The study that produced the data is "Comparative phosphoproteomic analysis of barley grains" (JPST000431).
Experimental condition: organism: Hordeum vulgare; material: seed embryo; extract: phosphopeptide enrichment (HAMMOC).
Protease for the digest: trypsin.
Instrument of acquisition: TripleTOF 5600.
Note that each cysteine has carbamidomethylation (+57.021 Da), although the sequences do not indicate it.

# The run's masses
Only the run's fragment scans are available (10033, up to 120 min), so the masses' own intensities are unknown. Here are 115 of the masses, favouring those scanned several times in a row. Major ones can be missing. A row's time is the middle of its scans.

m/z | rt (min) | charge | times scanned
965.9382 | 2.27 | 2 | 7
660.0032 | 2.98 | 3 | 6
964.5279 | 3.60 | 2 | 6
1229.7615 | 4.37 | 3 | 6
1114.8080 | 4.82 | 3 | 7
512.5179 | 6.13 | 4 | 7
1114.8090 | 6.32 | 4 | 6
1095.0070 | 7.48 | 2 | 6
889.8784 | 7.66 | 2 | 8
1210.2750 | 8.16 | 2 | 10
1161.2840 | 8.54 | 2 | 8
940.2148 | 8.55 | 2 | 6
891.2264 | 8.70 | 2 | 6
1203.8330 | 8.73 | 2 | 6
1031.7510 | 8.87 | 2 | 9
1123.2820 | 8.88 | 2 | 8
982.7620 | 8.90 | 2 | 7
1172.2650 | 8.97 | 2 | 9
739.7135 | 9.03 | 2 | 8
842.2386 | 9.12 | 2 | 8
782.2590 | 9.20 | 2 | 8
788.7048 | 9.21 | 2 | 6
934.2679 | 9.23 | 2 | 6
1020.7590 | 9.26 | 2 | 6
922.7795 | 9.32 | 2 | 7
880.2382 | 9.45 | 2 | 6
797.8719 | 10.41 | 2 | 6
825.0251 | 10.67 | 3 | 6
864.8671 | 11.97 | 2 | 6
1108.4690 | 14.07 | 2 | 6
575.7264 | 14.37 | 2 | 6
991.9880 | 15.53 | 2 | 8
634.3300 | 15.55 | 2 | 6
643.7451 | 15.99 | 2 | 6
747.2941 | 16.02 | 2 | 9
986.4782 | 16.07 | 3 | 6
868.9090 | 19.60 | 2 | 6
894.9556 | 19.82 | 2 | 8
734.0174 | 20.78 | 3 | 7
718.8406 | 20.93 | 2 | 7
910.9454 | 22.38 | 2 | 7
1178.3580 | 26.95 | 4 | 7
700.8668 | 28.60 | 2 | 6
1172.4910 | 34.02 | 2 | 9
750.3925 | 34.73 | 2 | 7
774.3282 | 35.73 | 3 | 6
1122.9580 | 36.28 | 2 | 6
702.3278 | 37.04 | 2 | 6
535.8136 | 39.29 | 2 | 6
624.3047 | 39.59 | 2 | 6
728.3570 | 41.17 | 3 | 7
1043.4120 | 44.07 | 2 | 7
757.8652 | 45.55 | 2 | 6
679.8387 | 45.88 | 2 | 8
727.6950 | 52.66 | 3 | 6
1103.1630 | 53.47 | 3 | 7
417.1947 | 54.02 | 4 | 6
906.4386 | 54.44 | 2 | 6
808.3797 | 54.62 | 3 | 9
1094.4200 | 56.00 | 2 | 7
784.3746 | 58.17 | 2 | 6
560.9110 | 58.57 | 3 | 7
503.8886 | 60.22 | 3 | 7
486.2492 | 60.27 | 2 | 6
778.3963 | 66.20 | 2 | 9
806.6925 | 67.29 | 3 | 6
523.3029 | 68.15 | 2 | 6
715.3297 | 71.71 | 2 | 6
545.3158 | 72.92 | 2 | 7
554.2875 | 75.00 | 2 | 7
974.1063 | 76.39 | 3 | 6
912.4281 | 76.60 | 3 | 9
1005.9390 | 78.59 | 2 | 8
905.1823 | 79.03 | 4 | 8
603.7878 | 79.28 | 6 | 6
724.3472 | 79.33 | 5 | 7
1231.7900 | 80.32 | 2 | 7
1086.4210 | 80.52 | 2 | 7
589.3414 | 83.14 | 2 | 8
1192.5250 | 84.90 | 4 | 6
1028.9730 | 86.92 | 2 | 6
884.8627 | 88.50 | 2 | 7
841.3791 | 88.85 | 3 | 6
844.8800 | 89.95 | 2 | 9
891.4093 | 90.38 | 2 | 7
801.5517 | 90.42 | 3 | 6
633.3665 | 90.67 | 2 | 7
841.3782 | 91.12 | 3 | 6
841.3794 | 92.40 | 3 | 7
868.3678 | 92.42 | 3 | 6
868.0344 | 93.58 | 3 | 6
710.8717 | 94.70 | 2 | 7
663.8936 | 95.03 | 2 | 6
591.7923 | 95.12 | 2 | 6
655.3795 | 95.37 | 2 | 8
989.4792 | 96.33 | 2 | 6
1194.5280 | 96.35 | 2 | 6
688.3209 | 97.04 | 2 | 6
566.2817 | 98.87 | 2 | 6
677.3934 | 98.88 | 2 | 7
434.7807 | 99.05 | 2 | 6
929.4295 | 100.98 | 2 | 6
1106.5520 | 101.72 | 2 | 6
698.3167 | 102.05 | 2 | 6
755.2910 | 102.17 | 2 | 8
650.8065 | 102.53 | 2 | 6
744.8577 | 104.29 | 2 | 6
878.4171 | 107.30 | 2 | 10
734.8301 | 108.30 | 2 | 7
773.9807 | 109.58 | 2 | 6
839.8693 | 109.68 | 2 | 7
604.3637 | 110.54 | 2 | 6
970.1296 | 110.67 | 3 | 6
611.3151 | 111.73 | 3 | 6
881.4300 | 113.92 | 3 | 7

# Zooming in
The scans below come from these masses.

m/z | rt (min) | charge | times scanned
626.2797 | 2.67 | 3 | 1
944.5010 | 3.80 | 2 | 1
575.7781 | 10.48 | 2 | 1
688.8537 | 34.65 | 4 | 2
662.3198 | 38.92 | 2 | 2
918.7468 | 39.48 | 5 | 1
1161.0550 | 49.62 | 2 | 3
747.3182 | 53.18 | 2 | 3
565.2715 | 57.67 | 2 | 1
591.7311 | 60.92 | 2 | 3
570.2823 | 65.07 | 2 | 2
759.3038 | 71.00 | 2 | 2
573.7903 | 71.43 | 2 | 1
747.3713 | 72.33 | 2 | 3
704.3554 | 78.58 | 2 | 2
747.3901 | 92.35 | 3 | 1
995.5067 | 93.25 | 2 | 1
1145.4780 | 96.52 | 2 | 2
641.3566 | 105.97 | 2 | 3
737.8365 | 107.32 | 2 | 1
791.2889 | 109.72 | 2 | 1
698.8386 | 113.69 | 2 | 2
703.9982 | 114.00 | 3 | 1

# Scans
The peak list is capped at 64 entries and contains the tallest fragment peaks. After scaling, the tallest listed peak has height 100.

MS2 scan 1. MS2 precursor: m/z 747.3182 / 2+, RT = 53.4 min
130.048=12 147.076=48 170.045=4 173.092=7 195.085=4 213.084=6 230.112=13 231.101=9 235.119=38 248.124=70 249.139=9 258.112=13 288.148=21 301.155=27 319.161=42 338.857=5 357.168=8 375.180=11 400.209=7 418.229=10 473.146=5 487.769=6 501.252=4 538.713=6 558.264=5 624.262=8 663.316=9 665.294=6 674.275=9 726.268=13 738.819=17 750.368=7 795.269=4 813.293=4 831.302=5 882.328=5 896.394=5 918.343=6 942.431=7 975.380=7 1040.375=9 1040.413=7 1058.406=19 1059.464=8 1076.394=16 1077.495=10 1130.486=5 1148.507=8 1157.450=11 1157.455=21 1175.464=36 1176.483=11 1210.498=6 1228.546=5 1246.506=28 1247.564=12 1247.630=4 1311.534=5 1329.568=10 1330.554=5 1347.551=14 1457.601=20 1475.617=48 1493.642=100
Annotated peaks: 248.124 [y2]; 147.076 [y1]; 319.161 [y3]; 235.119 [b2]; 1175.464 [b12]; 1246.506 [b13]; 301.155 [y3-H2O]; 288.148 [b3-H2O]; 1157.455 [b12-H2O]; 1058.406 [b11-H2O]; 1076.394 [b11]; 1347.551 [b14]; 230.112 [y2-H2O]; 726.268 [b7-H2O]; 130.048 [y1-NH3]; 375.180 [b4-H3PO4]; 1077.495 [b12-H3PO4]; 418.229 [y4]; 1329.568 [b14-H2O]; 231.101 [y2-NH3]; 674.275 [b14++]; 173.092 [int(AT)]; 750.368 [y8]; 918.343 [b9]; 538.713 [b11++]; 473.146 [b4]; 831.302 [b8]; 813.293 [b8-H2O]
Peptide candidates:
1. HPAS[Phospho]PSSSSGTVATQ | high
2. HPASPS[Phospho]SSSGTVATQ | very low
Too few site-determining ions to place the modification firmly.

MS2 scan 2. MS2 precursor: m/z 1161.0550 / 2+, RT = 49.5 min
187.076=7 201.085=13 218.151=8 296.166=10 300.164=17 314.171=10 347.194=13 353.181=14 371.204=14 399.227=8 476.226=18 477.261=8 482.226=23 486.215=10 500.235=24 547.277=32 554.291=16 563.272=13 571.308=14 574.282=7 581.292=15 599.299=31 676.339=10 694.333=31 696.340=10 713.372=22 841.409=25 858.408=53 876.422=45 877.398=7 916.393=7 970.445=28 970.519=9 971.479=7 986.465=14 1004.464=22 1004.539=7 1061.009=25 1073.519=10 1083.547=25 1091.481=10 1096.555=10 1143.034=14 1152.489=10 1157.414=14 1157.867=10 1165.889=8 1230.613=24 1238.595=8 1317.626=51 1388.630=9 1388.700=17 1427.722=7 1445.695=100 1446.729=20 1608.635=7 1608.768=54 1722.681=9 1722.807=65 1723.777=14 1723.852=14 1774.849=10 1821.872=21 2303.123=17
Annotated peaks: 1445.695 [y13]; 1722.807 [y15]; 1608.768 [y14]; 858.408 [b8-H2O]; 1317.626 [y11]; 876.422 [b8]; 547.277 [y5]; 599.299 [b6]; 694.333 [y6]; 970.445 [y8]; 841.409 [y7]; 1061.009 [y19++]; 1083.547 [y9]; 500.235 [b5]; 1230.613 [y10]; 482.226 [b5-H2O]; 1004.464 [b10]; 1821.872 [y16]; 476.226 [y4]; 1388.700 [y12]; 581.292 [b6-H2O]; 353.181 [b4-H2O]; 986.465 [b10-H2O]; 571.308 [a6]; 347.194 [y3]; 201.085 [b2]; 676.339 [y6-H2O]; 1091.481 [b11]; 314.171 [b3]; 296.166 [b3-H2O]; 1774.849 [b16]; 218.151 [y2]; 399.227 [int(LGEV)]; 916.393 [b9-NH3]
Peptide candidates:
1. EALGEVNYGASFIEFFAEEAK | very high

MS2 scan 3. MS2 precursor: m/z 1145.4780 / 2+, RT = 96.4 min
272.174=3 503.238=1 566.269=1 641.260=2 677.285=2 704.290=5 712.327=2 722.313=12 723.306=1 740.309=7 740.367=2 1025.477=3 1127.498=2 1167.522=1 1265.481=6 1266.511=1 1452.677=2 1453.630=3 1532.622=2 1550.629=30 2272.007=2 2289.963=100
Annotated peaks: 2289.963 [parent]; 1550.629 [y13]; 722.313 [b7-H2O]; 1265.481 [y10]; 1025.477 [b10]; 272.174 [y2]; 1452.677 [y13-H3PO4]; 641.260 [b6]; 1532.622 [y13-H2O]; 1167.522 [y10-H3PO4]
Peptide candidates:
1. GFFDSSVPSTPMYNSSFS[Phospho]PR | low
2. GFFDSSVPSTPMYNSS[Phospho]FSPR | very low
3. GFFDSSVPSTPMYNS[Phospho]SFSPR | very low
Too few site-determining ions to place the modification firmly.

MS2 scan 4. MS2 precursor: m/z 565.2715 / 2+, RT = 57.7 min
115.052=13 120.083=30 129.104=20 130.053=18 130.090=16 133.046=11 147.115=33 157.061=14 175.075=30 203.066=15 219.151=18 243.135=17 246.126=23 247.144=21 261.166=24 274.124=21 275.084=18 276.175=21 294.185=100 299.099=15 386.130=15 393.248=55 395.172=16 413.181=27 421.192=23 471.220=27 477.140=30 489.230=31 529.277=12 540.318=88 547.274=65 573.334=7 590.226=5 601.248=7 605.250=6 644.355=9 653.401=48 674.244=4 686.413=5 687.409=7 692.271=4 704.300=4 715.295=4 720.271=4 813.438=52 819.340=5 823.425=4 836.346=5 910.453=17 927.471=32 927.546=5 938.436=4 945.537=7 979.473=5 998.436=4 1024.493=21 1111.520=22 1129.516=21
Annotated peaks: 294.185 [y2]; 540.318 [y4]; 393.248 [y3]; 813.438 [y6]; 653.401 [y5]; 147.115 [y1]; 927.471 [y7]; 477.140 [b4]; 120.083 [immonium F]; 246.126 [int(CI-CO)]; 421.192 [int(CIF)]; 274.124 [int(CI)]; 247.144 [int(FV)]; 219.151 [int(FV-CO)]; 910.453 [y7-NH3]; 203.066 [b2]; 299.099 [b3-H2O]; 590.226 [b5]; 819.340 [b7-NH3]; 836.346 [b7]; 720.271 [b6-NH3]
Peptide candidates:
1. DSNCIFVFK | very high

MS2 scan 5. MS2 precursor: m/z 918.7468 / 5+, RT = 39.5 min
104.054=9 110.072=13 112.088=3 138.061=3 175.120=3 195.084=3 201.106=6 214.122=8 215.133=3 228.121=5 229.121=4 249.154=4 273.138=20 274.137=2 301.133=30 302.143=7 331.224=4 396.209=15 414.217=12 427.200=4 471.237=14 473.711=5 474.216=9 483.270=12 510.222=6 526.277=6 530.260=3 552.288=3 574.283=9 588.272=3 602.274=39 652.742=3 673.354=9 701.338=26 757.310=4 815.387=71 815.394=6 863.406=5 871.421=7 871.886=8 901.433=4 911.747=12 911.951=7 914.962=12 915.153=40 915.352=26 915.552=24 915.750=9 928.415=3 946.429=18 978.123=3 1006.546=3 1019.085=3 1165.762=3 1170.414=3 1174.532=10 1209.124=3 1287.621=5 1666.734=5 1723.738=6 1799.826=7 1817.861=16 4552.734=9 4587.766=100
Annotated peaks: nothing assigned
Peptide candidates: none found

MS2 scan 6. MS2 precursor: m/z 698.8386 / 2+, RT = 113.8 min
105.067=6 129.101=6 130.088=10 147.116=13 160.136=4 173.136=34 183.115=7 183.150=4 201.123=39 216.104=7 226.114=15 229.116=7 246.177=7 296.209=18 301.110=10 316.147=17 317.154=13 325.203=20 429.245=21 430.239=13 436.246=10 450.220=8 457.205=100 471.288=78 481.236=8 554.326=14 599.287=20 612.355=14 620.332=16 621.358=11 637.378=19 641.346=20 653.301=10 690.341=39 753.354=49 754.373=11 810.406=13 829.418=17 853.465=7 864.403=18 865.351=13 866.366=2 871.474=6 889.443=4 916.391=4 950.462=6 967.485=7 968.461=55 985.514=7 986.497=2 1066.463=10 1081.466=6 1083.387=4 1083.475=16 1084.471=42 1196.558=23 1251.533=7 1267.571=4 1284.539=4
Annotated peaks: 471.288 [y4]; 968.461 [y8]; 753.354 [y6]; 201.123 [b2]; 1196.558 [y10]; 864.403 [y7-NH3]; 1083.475 [y9]; 554.326 [y5-H3PO4]; 1066.463 [y9-NH3]; 130.088 [y1-NH3]; 985.514 [y9-H3PO4]; 246.177 [y2]; 183.115 [b2-H2O]; 129.101 [y1-H2O]
Peptide candidates:
1. LSLDSQTT[Phospho]PQVK | high

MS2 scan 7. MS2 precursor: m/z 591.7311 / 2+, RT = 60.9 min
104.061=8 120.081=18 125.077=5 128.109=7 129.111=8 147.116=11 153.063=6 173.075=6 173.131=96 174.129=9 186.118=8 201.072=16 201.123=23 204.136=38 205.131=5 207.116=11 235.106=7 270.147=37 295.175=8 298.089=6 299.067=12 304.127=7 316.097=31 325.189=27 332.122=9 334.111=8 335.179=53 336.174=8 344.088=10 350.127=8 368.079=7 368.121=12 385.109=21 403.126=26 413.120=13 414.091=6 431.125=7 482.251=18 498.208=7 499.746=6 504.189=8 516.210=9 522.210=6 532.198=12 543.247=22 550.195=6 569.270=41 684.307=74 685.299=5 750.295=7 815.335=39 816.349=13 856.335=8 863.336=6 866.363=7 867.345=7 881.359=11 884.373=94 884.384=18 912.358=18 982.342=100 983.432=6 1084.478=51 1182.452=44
Annotated peaks: 982.342 [y8]; 173.131 [a2]; 884.373 [y8-H3PO4]; 684.307 [y6]; 335.179 [y3]; 1182.452 [parent]; 569.270 [y5]; 815.335 [y7]; 204.136 [y2]; 270.147 [b3-H3PO4]; 201.123 [b2]; 482.251 [y4]; 120.081 [immonium F]; 368.121 [b3]; 881.359 [b8-H3PO4]; 516.210 [b5-H3PO4]; 235.106 [int(SF)]
Peptide candidates:
1. SLS[Phospho]MDSFMGK | very high

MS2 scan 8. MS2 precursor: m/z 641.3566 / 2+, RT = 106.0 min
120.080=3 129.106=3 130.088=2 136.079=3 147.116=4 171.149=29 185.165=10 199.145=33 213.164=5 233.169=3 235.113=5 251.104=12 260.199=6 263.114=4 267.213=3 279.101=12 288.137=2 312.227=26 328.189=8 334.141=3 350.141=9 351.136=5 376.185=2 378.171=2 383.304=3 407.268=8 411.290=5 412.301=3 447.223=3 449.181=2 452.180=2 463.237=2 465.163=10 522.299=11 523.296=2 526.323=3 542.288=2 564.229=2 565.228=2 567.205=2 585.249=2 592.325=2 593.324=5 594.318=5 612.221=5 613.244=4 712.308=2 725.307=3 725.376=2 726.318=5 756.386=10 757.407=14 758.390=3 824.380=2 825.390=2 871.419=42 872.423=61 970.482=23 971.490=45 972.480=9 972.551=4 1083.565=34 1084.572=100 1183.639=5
Annotated peaks: 871.419 [y7]; 1083.565 [y9]; 199.145 [b2]; 171.149 [a2]; 312.227 [b3]; 970.482 [y8]; 522.299 [y4]; 465.163 [int(DYAD)]; 756.386 [y6]; 328.189 [int(LVD)]; 407.268 [y3]; 260.199 [y2]; 593.324 [y5]; 411.290 [b4]; 147.116 [y1]; 526.323 [b5]; 334.141 [int(ADF)]; 120.080 [immonium F]; 447.223 [int(ADFL)]; 376.185 [int(DFL)]; 542.288 [y9++]; 130.088 [y1-NH3]
Peptide candidates:
1. VVLVDYADFLK | very high

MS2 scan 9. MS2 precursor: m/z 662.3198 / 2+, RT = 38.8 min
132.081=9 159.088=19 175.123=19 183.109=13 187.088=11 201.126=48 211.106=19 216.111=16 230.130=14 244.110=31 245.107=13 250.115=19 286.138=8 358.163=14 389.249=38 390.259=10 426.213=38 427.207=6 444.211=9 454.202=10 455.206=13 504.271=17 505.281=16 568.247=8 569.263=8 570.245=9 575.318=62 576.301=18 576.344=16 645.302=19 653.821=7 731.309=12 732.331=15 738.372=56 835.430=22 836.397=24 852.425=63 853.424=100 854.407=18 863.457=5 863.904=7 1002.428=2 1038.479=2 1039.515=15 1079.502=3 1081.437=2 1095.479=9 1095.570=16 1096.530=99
Annotated peaks: 852.425 [y7]; 575.318 [y5]; 738.372 [y6]; 201.126 [a2]; 389.249 [y3]; 159.088 [immonium W]; 211.106 [b2-H2O]; 504.271 [y4]; 731.309 [b6-H2O]; 454.202 [b4-H2O]; 286.138 [b3]; 568.247 [b5-H2O]; 1038.479 [y8]
Peptide candidates:
1. EVGWNYADTIR | very high

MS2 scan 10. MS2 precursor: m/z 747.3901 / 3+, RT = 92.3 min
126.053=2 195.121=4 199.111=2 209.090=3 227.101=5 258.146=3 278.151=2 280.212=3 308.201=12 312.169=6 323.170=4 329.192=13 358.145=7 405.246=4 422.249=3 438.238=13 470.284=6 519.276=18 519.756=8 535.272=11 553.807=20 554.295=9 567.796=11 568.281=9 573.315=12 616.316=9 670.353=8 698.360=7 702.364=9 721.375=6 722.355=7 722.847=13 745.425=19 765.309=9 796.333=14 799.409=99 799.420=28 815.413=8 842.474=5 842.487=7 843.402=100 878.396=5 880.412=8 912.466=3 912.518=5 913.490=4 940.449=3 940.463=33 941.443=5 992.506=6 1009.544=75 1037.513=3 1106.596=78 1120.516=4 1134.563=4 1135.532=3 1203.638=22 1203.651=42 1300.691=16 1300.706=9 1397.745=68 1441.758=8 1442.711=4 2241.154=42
Annotated peaks: 843.402 [b7]; 799.409 [y7]; 1106.596 [y10]; 1009.544 [y9]; 1397.745 [y13]; 1203.651 [y11]; 553.807 [y10++]; 745.425 [b7-H3PO4]; 329.192 [y3]; 438.238 [b4-H3PO4]; 573.315 [y5]; 1300.706 [y12]; 616.316 [b11++]; 568.281 [int(PLPEM)]; 702.364 [y6]; 1441.758 [b13]; 358.145 [int(PEM)]; 721.375 [b13++]; 992.506 [y9-NH3]; 312.169 [y3-NH3]; 227.101 [int(EP)]; 842.474 [b8-H3PO4]; 405.246 [int(PPLP)]; 1134.563 [b10]; 940.449 [b8]; 258.146 [b2]; 1037.513 [b9]; 209.090 [int(EP-H2O)]
Peptide candidates:
1. KEPT[Phospho]PPLPPPPPLPEMIPGR | very high

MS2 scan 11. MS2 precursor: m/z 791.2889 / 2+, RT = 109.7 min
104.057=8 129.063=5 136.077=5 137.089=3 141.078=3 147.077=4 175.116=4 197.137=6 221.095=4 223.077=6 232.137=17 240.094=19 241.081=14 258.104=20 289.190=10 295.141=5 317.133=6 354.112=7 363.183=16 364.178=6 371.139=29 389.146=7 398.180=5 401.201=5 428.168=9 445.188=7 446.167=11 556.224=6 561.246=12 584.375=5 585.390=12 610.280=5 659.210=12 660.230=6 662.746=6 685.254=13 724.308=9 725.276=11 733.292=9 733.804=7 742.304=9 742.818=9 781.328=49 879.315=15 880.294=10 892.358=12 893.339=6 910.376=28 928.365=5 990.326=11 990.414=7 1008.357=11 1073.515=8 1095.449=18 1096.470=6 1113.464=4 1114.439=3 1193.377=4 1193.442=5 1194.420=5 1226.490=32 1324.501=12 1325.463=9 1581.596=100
Annotated peaks: 781.328 [y7-H3PO4]; 1226.490 [y11-H3PO4]; 371.139 [b3-H2O]; 910.376 [y8-H3PO4]; 258.104 [b2]; 240.094 [b2-H2O]; 1095.449 [y10-H3PO4]; 232.137 [y2]; 363.183 [y3]; 879.315 [y7]; 241.081 [b2-NH3]; 685.254 [b6-H2O]; 561.246 [y5-H3PO4]; 659.210 [y5]; 990.326 [y8-H2O]; 1008.357 [y8]; 446.167 [b4]; 428.168 [b4-H2O]; 724.308 [y6-H3PO4]; 742.304 [parent-H3PO4++]; 389.146 [b3]; 662.746 [y11++]; 556.224 [b5-H2O]; 136.077 [immonium Y]; 1193.442 [y10]; 175.116 [y1]
Peptide candidates:
1. EQMGQEGYS[Phospho]EMGR | very high

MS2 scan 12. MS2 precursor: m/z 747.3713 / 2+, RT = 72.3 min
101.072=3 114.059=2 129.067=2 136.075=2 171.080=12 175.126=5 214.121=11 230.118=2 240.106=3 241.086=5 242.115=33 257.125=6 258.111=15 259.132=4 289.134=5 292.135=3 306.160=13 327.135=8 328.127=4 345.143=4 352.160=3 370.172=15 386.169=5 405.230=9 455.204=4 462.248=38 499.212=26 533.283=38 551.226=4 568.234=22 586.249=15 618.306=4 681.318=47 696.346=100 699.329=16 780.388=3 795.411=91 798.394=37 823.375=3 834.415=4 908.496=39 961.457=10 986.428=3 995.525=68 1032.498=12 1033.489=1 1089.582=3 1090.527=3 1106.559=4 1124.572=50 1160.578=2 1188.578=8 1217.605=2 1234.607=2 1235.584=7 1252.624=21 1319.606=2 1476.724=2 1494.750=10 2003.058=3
Annotated peaks: 696.346 [y6]; 795.411 [y7]; 995.525 [y9]; 1124.572 [y10]; 681.318 [b7-H2O]; 908.496 [y8]; 533.283 [y5]; 462.248 [y4]; 798.394 [b8]; 242.115 [b3]; 499.212 [b5]; 568.234 [b6-H2O]; 1252.624 [y11]; 699.329 [b7]; 370.172 [b4]; 586.249 [b6]; 306.160 [y2]; 1032.498 [b10]; 214.121 [a3]; 961.457 [b9]; 405.230 [y3]; 1188.578 [b12]; 1235.584 [y11-NH3]; 257.125 [int(GAQ)]; 289.134 [y2-NH3]; 1106.559 [y10-H2O]; 618.306 [y11-NH3++]; 352.160 [b4-H2O]; 780.388 [b8-H2O]; 1234.607 [y11-H2O]; 136.075 [immonium Y]; 1319.606 [b13]
Peptide candidates:
1. [Acetyl]-AGAQESLVYAGVMR | very high

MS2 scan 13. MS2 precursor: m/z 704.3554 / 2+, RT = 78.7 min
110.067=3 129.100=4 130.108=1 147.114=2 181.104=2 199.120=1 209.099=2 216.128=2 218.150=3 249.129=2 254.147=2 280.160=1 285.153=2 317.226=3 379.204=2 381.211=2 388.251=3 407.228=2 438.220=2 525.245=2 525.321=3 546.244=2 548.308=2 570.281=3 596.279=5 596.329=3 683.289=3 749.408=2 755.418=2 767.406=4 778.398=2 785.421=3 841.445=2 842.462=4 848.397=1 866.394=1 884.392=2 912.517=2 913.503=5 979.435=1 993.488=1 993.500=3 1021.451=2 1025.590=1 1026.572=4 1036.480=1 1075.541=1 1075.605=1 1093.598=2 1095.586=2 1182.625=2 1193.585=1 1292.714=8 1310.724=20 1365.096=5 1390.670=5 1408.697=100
Annotated peaks: 388.251 [y4]; 785.421 [b9-H3PO4]; 525.321 [y5]; 993.500 [b11-H3PO4]; 218.150 [y2]; 841.445 [y9]; 546.244 [b11++]; 147.114 [y1]; 1095.586 [y12-NH3]; 285.153 [b3-H3PO4]; 1025.590 [y11]
Peptide candidates:
1. KS[Phospho]SLASSAAHAVAK | low
2. KSS[Phospho]LASSAAHAVAK | very low
Too few site-determining ions to place the modification firmly.

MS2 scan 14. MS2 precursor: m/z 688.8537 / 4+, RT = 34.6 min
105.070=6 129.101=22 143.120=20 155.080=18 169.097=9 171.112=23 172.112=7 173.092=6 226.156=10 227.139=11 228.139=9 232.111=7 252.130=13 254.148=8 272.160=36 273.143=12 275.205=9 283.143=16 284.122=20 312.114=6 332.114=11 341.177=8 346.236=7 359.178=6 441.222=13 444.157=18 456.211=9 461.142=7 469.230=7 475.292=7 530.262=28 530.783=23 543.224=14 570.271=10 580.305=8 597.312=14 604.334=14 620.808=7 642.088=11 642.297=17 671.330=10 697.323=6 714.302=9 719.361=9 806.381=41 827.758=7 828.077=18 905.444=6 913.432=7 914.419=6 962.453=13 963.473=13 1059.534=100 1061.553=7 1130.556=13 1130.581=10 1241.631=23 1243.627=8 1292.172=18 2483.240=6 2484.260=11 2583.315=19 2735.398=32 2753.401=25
Annotated peaks: 1059.534 [y10]; 806.381 [y7]; 272.160 [b3]; 530.262 [y10++]; 171.112 [b2]; 129.101 [y1-H2O]; 284.122 [int(PGE)]; 143.120 [a2]; 444.157 [int(PGEC)]; 642.297 [int(PGECVV)]; 543.224 [int(PGECV)]; 604.334 [y5]; 597.312 [int(PANWK)]; 1130.556 [b22-H2O++]; 1130.581 [y11]; 456.211 [int(PGVSD)]; 719.361 [y6]; 275.205 [y2]; 254.148 [b3-H2O]; 827.758 [y23+++]; 475.292 [y4]; 697.323 [b13-NH3++]; 905.444 [y8]
Peptide candidates:
1. VATPANWKPGECVVIAPGVSDEEAKK | high

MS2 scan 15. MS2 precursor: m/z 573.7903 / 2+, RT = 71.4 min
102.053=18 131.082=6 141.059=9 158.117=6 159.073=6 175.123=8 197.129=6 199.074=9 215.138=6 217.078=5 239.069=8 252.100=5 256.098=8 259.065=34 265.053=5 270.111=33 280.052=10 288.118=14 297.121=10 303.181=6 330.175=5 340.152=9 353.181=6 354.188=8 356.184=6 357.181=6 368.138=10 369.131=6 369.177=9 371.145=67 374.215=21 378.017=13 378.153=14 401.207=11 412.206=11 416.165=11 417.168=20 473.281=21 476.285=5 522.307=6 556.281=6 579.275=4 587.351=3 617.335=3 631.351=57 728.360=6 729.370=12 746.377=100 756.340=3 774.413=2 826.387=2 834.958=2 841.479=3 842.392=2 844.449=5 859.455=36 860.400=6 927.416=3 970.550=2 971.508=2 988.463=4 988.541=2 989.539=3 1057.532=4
Annotated peaks: 746.377 [y7]; 631.351 [y6]; 859.455 [y8]; 270.111 [b3-H2O]; 374.215 [y3]; 473.281 [y4]; 288.118 [b3]; 401.207 [b4]; 131.082 [a2]; 303.181 [y2]; 728.360 [y7-H2O]; 1057.532 [y10-H2O]; 826.387 [b9-H2O]
Peptide candidates:
1. ASEIDGTVAQR | very high

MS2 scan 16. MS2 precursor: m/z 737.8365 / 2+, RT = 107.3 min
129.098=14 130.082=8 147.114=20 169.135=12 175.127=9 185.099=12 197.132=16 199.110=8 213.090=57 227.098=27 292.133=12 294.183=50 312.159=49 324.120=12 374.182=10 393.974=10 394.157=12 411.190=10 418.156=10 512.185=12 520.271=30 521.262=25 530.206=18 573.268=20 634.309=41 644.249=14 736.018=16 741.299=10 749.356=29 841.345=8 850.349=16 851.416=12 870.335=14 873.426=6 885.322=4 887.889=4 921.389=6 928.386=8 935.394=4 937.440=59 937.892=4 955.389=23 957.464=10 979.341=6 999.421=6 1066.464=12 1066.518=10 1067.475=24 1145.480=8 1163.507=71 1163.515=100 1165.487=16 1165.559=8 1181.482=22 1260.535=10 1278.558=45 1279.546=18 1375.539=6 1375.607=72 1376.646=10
Annotated peaks: 1163.515 [y10]; 1375.607 [y12]; 1163.507 [b11-H2O]; 937.440 [y8]; 294.183 [y2]; 312.159 [b3]; 1278.558 [y11]; 634.309 [y5]; 520.271 [y4]; 749.356 [y6]; 955.389 [b9]; 1181.482 [b11]; 147.114 [y1]; 573.268 [y10-H2O++]; 197.132 [b2]; 1066.464 [y9]; 169.135 [a2]; 1260.535 [y11-H2O]; 418.156 [int(STDN)]; 841.345 [b8]
Peptide candidates:
1. VPDPESTDNPEFK | very high

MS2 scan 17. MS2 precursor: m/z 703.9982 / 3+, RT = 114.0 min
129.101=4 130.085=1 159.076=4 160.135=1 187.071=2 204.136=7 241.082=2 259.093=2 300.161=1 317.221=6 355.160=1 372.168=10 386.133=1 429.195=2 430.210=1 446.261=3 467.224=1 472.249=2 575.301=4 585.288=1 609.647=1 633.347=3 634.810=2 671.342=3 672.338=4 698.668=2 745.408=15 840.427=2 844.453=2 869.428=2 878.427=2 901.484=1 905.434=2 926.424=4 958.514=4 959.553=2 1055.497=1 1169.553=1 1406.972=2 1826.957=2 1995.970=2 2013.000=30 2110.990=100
Annotated peaks: 745.408 [y7]; 204.136 [y2]; 317.221 [y3]; 575.301 [y5]; 129.101 [y1-H2O]; 958.514 [y10]; 159.076 [a2]; 926.424 [b9-H3PO4]; 446.261 [y4]; 671.342 [parent-H3PO4+++]; 187.071 [b2]; 869.428 [b8-H3PO4]; 429.195 [int(GLEE)]; 355.160 [b6++]; 1055.497 [parent++]; 130.085 [y1-NH3]; 901.484 [y9]
Peptide candidates:
1. DAAS[Phospho]KREEGQGGVGLEEIGK | very high

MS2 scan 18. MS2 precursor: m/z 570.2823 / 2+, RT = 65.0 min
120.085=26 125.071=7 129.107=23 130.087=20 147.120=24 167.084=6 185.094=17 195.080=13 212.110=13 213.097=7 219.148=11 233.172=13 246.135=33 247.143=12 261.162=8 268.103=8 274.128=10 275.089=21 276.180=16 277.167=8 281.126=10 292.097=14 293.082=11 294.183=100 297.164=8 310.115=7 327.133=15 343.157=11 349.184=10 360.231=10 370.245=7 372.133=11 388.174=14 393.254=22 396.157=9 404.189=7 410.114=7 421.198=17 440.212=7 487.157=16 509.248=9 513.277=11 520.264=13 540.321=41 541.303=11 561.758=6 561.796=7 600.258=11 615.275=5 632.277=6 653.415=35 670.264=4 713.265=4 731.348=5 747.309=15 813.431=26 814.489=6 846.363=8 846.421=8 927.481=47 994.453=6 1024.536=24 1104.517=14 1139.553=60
Annotated peaks: 294.183 [y2]; 927.481 [y7]; 540.321 [y4]; 653.415 [y5]; 813.431 [y6]; 1024.536 [y8]; 393.254 [y3]; 130.087 [y1-NH3]; 185.094 [a2]; 487.157 [b4]; 327.133 [b3]; 747.309 [b6]; 520.264 [int(CIFV)]; 195.080 [b2-H2O]; 372.133 [int(PNC)]; 600.258 [b5]; 360.231 [int(IFV)]; 261.162 [int(IF)]
Peptide candidates:
1. DPNCIFVFK | very high

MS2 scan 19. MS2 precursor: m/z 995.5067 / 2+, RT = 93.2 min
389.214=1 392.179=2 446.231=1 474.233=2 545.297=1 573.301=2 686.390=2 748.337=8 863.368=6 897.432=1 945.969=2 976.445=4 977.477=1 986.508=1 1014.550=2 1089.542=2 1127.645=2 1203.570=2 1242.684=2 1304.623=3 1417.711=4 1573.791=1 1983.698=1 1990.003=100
Annotated peaks: 1990.003 [parent]; 748.337 [y7]; 863.368 [y8]; 976.445 [y9]; 1417.711 [y13]; 1304.623 [y12]; 1127.645 [b11]; 474.233 [b5]; 573.301 [b6]; 1203.570 [y11]; 945.969 [y18++]; 1242.684 [b12]; 686.390 [b7]; 1014.550 [b10]; 1089.542 [y10]; 986.508 [parent-H2O++]; 1573.791 [y15]; 897.432 [y17++]
Peptide candidates:
1. VPGYGVITNIIN[Deamidated]GGLECGR | very high

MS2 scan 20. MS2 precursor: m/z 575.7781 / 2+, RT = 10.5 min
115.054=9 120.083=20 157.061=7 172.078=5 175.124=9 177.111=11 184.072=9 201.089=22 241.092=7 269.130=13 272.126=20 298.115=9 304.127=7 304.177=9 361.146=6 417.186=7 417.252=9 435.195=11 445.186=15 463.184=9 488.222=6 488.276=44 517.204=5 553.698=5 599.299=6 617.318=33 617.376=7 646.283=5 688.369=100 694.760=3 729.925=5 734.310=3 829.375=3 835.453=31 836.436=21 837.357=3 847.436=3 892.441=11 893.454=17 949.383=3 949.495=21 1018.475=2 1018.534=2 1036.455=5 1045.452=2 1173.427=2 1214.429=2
Annotated peaks: 688.369 [y6]; 488.276 [y4]; 617.318 [y5]; 120.083 [immonium F]; 445.186 [b6-H2O]; 892.441 [y8]; 435.195 [a6]; 463.184 [b6]; 417.252 [y3]; 184.072 [b3-H2O]; 298.115 [b5-H2O]; 241.092 [b4-H2O]; 734.310 [b9]; 829.375 [b10-H2O]; 1018.475 [y10-H2O]
Peptide candidates:
1. GGSGGFAEALER | high

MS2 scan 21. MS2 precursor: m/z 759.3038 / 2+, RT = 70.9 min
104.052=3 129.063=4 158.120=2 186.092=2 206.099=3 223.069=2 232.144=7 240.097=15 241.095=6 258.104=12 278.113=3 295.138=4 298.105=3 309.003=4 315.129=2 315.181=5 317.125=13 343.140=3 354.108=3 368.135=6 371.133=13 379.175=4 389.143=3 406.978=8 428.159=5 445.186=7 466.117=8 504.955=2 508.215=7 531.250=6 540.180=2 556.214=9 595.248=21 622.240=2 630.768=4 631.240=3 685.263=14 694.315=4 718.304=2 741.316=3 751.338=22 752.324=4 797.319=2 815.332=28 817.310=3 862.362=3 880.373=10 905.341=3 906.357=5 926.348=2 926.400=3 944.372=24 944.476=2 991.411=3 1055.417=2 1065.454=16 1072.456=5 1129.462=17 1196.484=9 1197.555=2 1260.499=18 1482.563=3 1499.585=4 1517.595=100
Against scan 11, this peptide measures about 63.97 Da lighter. The peaks in common include scan 11's b2, b3 and y2. Moved by the same mass: scan 11's y5 to 595.248, y7 to 815.332, y8 to 944.372, y10 to 1129.462.
Annotated peaks: 1517.595 [parent]; 815.332 [y7]; 944.372 [y8]; 751.338 [y7-CH4SO]; 595.248 [y5]; 1260.499 [y11]; 1129.462 [y10]; 1065.454 [y10-CH4SO]; 240.097 [b2-H2O]; 685.263 [b6-H2O]; 371.133 [b3-H2O]; 317.125 [int(QMG)]; 258.104 [b2]; 880.373 [y8-CH4SO]; 556.214 [b5-H2O]; 508.215 [y4]; 232.144 [y2]; 445.186 [int(QMGQ)]; 531.250 [y5-CH4SO]; 428.159 [b4-H2O]; 1072.456 [y9]; 379.175 [y3]; 694.315 [y6-CH4SO]; 104.052 [immonium M]; 905.341 [b8-H2O]; 389.143 [b3]; 315.129 [int(GQE)]; 797.319 [y7-H2O]; 622.240 [y11-NH3++]; 1055.417 [y9-NH3]
Peptide candidates:
1. EQMGQEGYSEM[Oxidation]GR | very high

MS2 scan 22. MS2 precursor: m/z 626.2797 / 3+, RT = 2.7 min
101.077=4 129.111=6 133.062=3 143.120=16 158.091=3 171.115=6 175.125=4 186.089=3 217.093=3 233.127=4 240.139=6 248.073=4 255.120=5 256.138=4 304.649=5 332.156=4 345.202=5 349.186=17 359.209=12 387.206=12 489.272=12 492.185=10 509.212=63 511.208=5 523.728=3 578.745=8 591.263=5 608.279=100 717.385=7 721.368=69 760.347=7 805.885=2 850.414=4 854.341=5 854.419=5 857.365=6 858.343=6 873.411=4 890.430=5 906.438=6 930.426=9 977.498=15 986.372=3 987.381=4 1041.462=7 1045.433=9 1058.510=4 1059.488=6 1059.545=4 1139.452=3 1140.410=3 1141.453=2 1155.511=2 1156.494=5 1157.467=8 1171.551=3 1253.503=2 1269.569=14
Annotated peaks: 608.279 [y5]; 721.368 [y6]; 509.212 [y4]; 349.186 [y3]; 143.120 [a2]; 1269.569 [b11]; 387.206 [b4-H3PO4]; 492.185 [y4-NH3]; 930.426 [b9-H3PO4]; 578.745 [b10++]; 906.438 [y8]; 171.115 [b2]; 240.139 [b3-H3PO4]; 857.365 [b7]; 854.419 [y15-H3PO4++]; 304.649 [y5++]; 1156.494 [b10]; 591.263 [y5-NH3]; 248.073 [int(CS)]; 873.411 [b8-H3PO4]; 1058.510 [b10-H3PO4]; 332.156 [y3-NH3]; 158.091 [y1-NH3]; 186.089 [int(GQ)]; 1139.452 [b10-NH3]
Peptide candidates:
1. AVS[Phospho]FKDENGQIVCSSR | very high

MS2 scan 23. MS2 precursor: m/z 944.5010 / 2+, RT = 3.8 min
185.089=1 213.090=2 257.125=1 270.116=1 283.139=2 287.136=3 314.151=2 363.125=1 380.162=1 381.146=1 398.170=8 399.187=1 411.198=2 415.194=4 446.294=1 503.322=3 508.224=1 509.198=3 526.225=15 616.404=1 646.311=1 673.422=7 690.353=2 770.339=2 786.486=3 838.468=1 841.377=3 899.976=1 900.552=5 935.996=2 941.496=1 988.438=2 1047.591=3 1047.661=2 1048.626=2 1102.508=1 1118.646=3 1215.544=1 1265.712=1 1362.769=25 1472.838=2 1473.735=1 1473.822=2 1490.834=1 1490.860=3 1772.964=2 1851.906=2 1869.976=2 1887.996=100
Annotated peaks: 1887.996 [parent]; 1362.769 [y13]; 526.225 [b5]; 398.170 [b4]; 673.422 [y7]; 900.552 [y9]; 1118.646 [y11]; 841.377 [b8]; 503.322 [y5]; 509.198 [b5-NH3]; 988.438 [b9]; 283.139 [int(PGQ)]; 770.339 [b7]; 1772.964 [y17]; 1473.822 [y14-NH3]; 411.198 [int(PGQQ)]; 213.090 [b2]; 935.996 [parent-NH3++]; 1472.838 [y14-H2O]; 380.162 [b4-H2O]; 838.468 [y16++]; 508.224 [b5-H2O]; 446.294 [y4]; 616.404 [y6]; 1490.834 [y14]; 257.125 [int(QQ)]; 1265.712 [y12]; 381.146 [b4-NH3]; 1102.508 [b10]; 185.089 [a2]
Peptide candidates:
1. DPGQQPFAFNIGLGSVIK | very high

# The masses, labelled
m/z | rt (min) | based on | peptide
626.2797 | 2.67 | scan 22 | AVS[Phospho]FKDENGQIVCSSR
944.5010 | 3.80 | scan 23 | DPGQQPFAFNIGLGSVIK
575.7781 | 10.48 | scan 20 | GGSGGFAEALER
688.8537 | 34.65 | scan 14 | VATPANWKPGECVVIAPGVSDEEAKK
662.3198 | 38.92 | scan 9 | EVGWNYADTIR
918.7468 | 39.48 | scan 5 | not assigned
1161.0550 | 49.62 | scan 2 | EALGEVNYGASFIEFFAEEAK
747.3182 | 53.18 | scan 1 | HPAS[Phospho]PSSSSGTVATQ (site uncertain)
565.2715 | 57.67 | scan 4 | DSNCIFVFK
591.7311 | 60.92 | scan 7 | SLS[Phospho]MDSFMGK
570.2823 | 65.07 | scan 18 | DPNCIFVFK
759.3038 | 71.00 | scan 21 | EQMGQEGYSEM[Oxidation]GR
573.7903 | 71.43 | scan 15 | ASEIDGTVAQR
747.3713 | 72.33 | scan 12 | [Acetyl]-AGAQESLVYAGVMR
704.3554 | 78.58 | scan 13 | KS[Phospho]SLASSAAHAVAK (site uncertain)
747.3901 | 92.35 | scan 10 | KEPT[Phospho]PPLPPPPPLPEMIPGR
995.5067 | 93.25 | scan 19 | VPGYGVITNIIN[Deamidated]GGLECGR
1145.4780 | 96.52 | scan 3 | GFFDSSVPSTPMYNSSFS[Phospho]PR (only a guess)
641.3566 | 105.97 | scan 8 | VVLVDYADFLK
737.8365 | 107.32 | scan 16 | VPDPESTDNPEFK
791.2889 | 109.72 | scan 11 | EQMGQEGYS[Phospho]EMGR
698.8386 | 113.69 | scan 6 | LSLDSQTT[Phospho]PQVK
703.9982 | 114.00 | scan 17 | DAAS[Phospho]KREEGQGGVGLEEIGK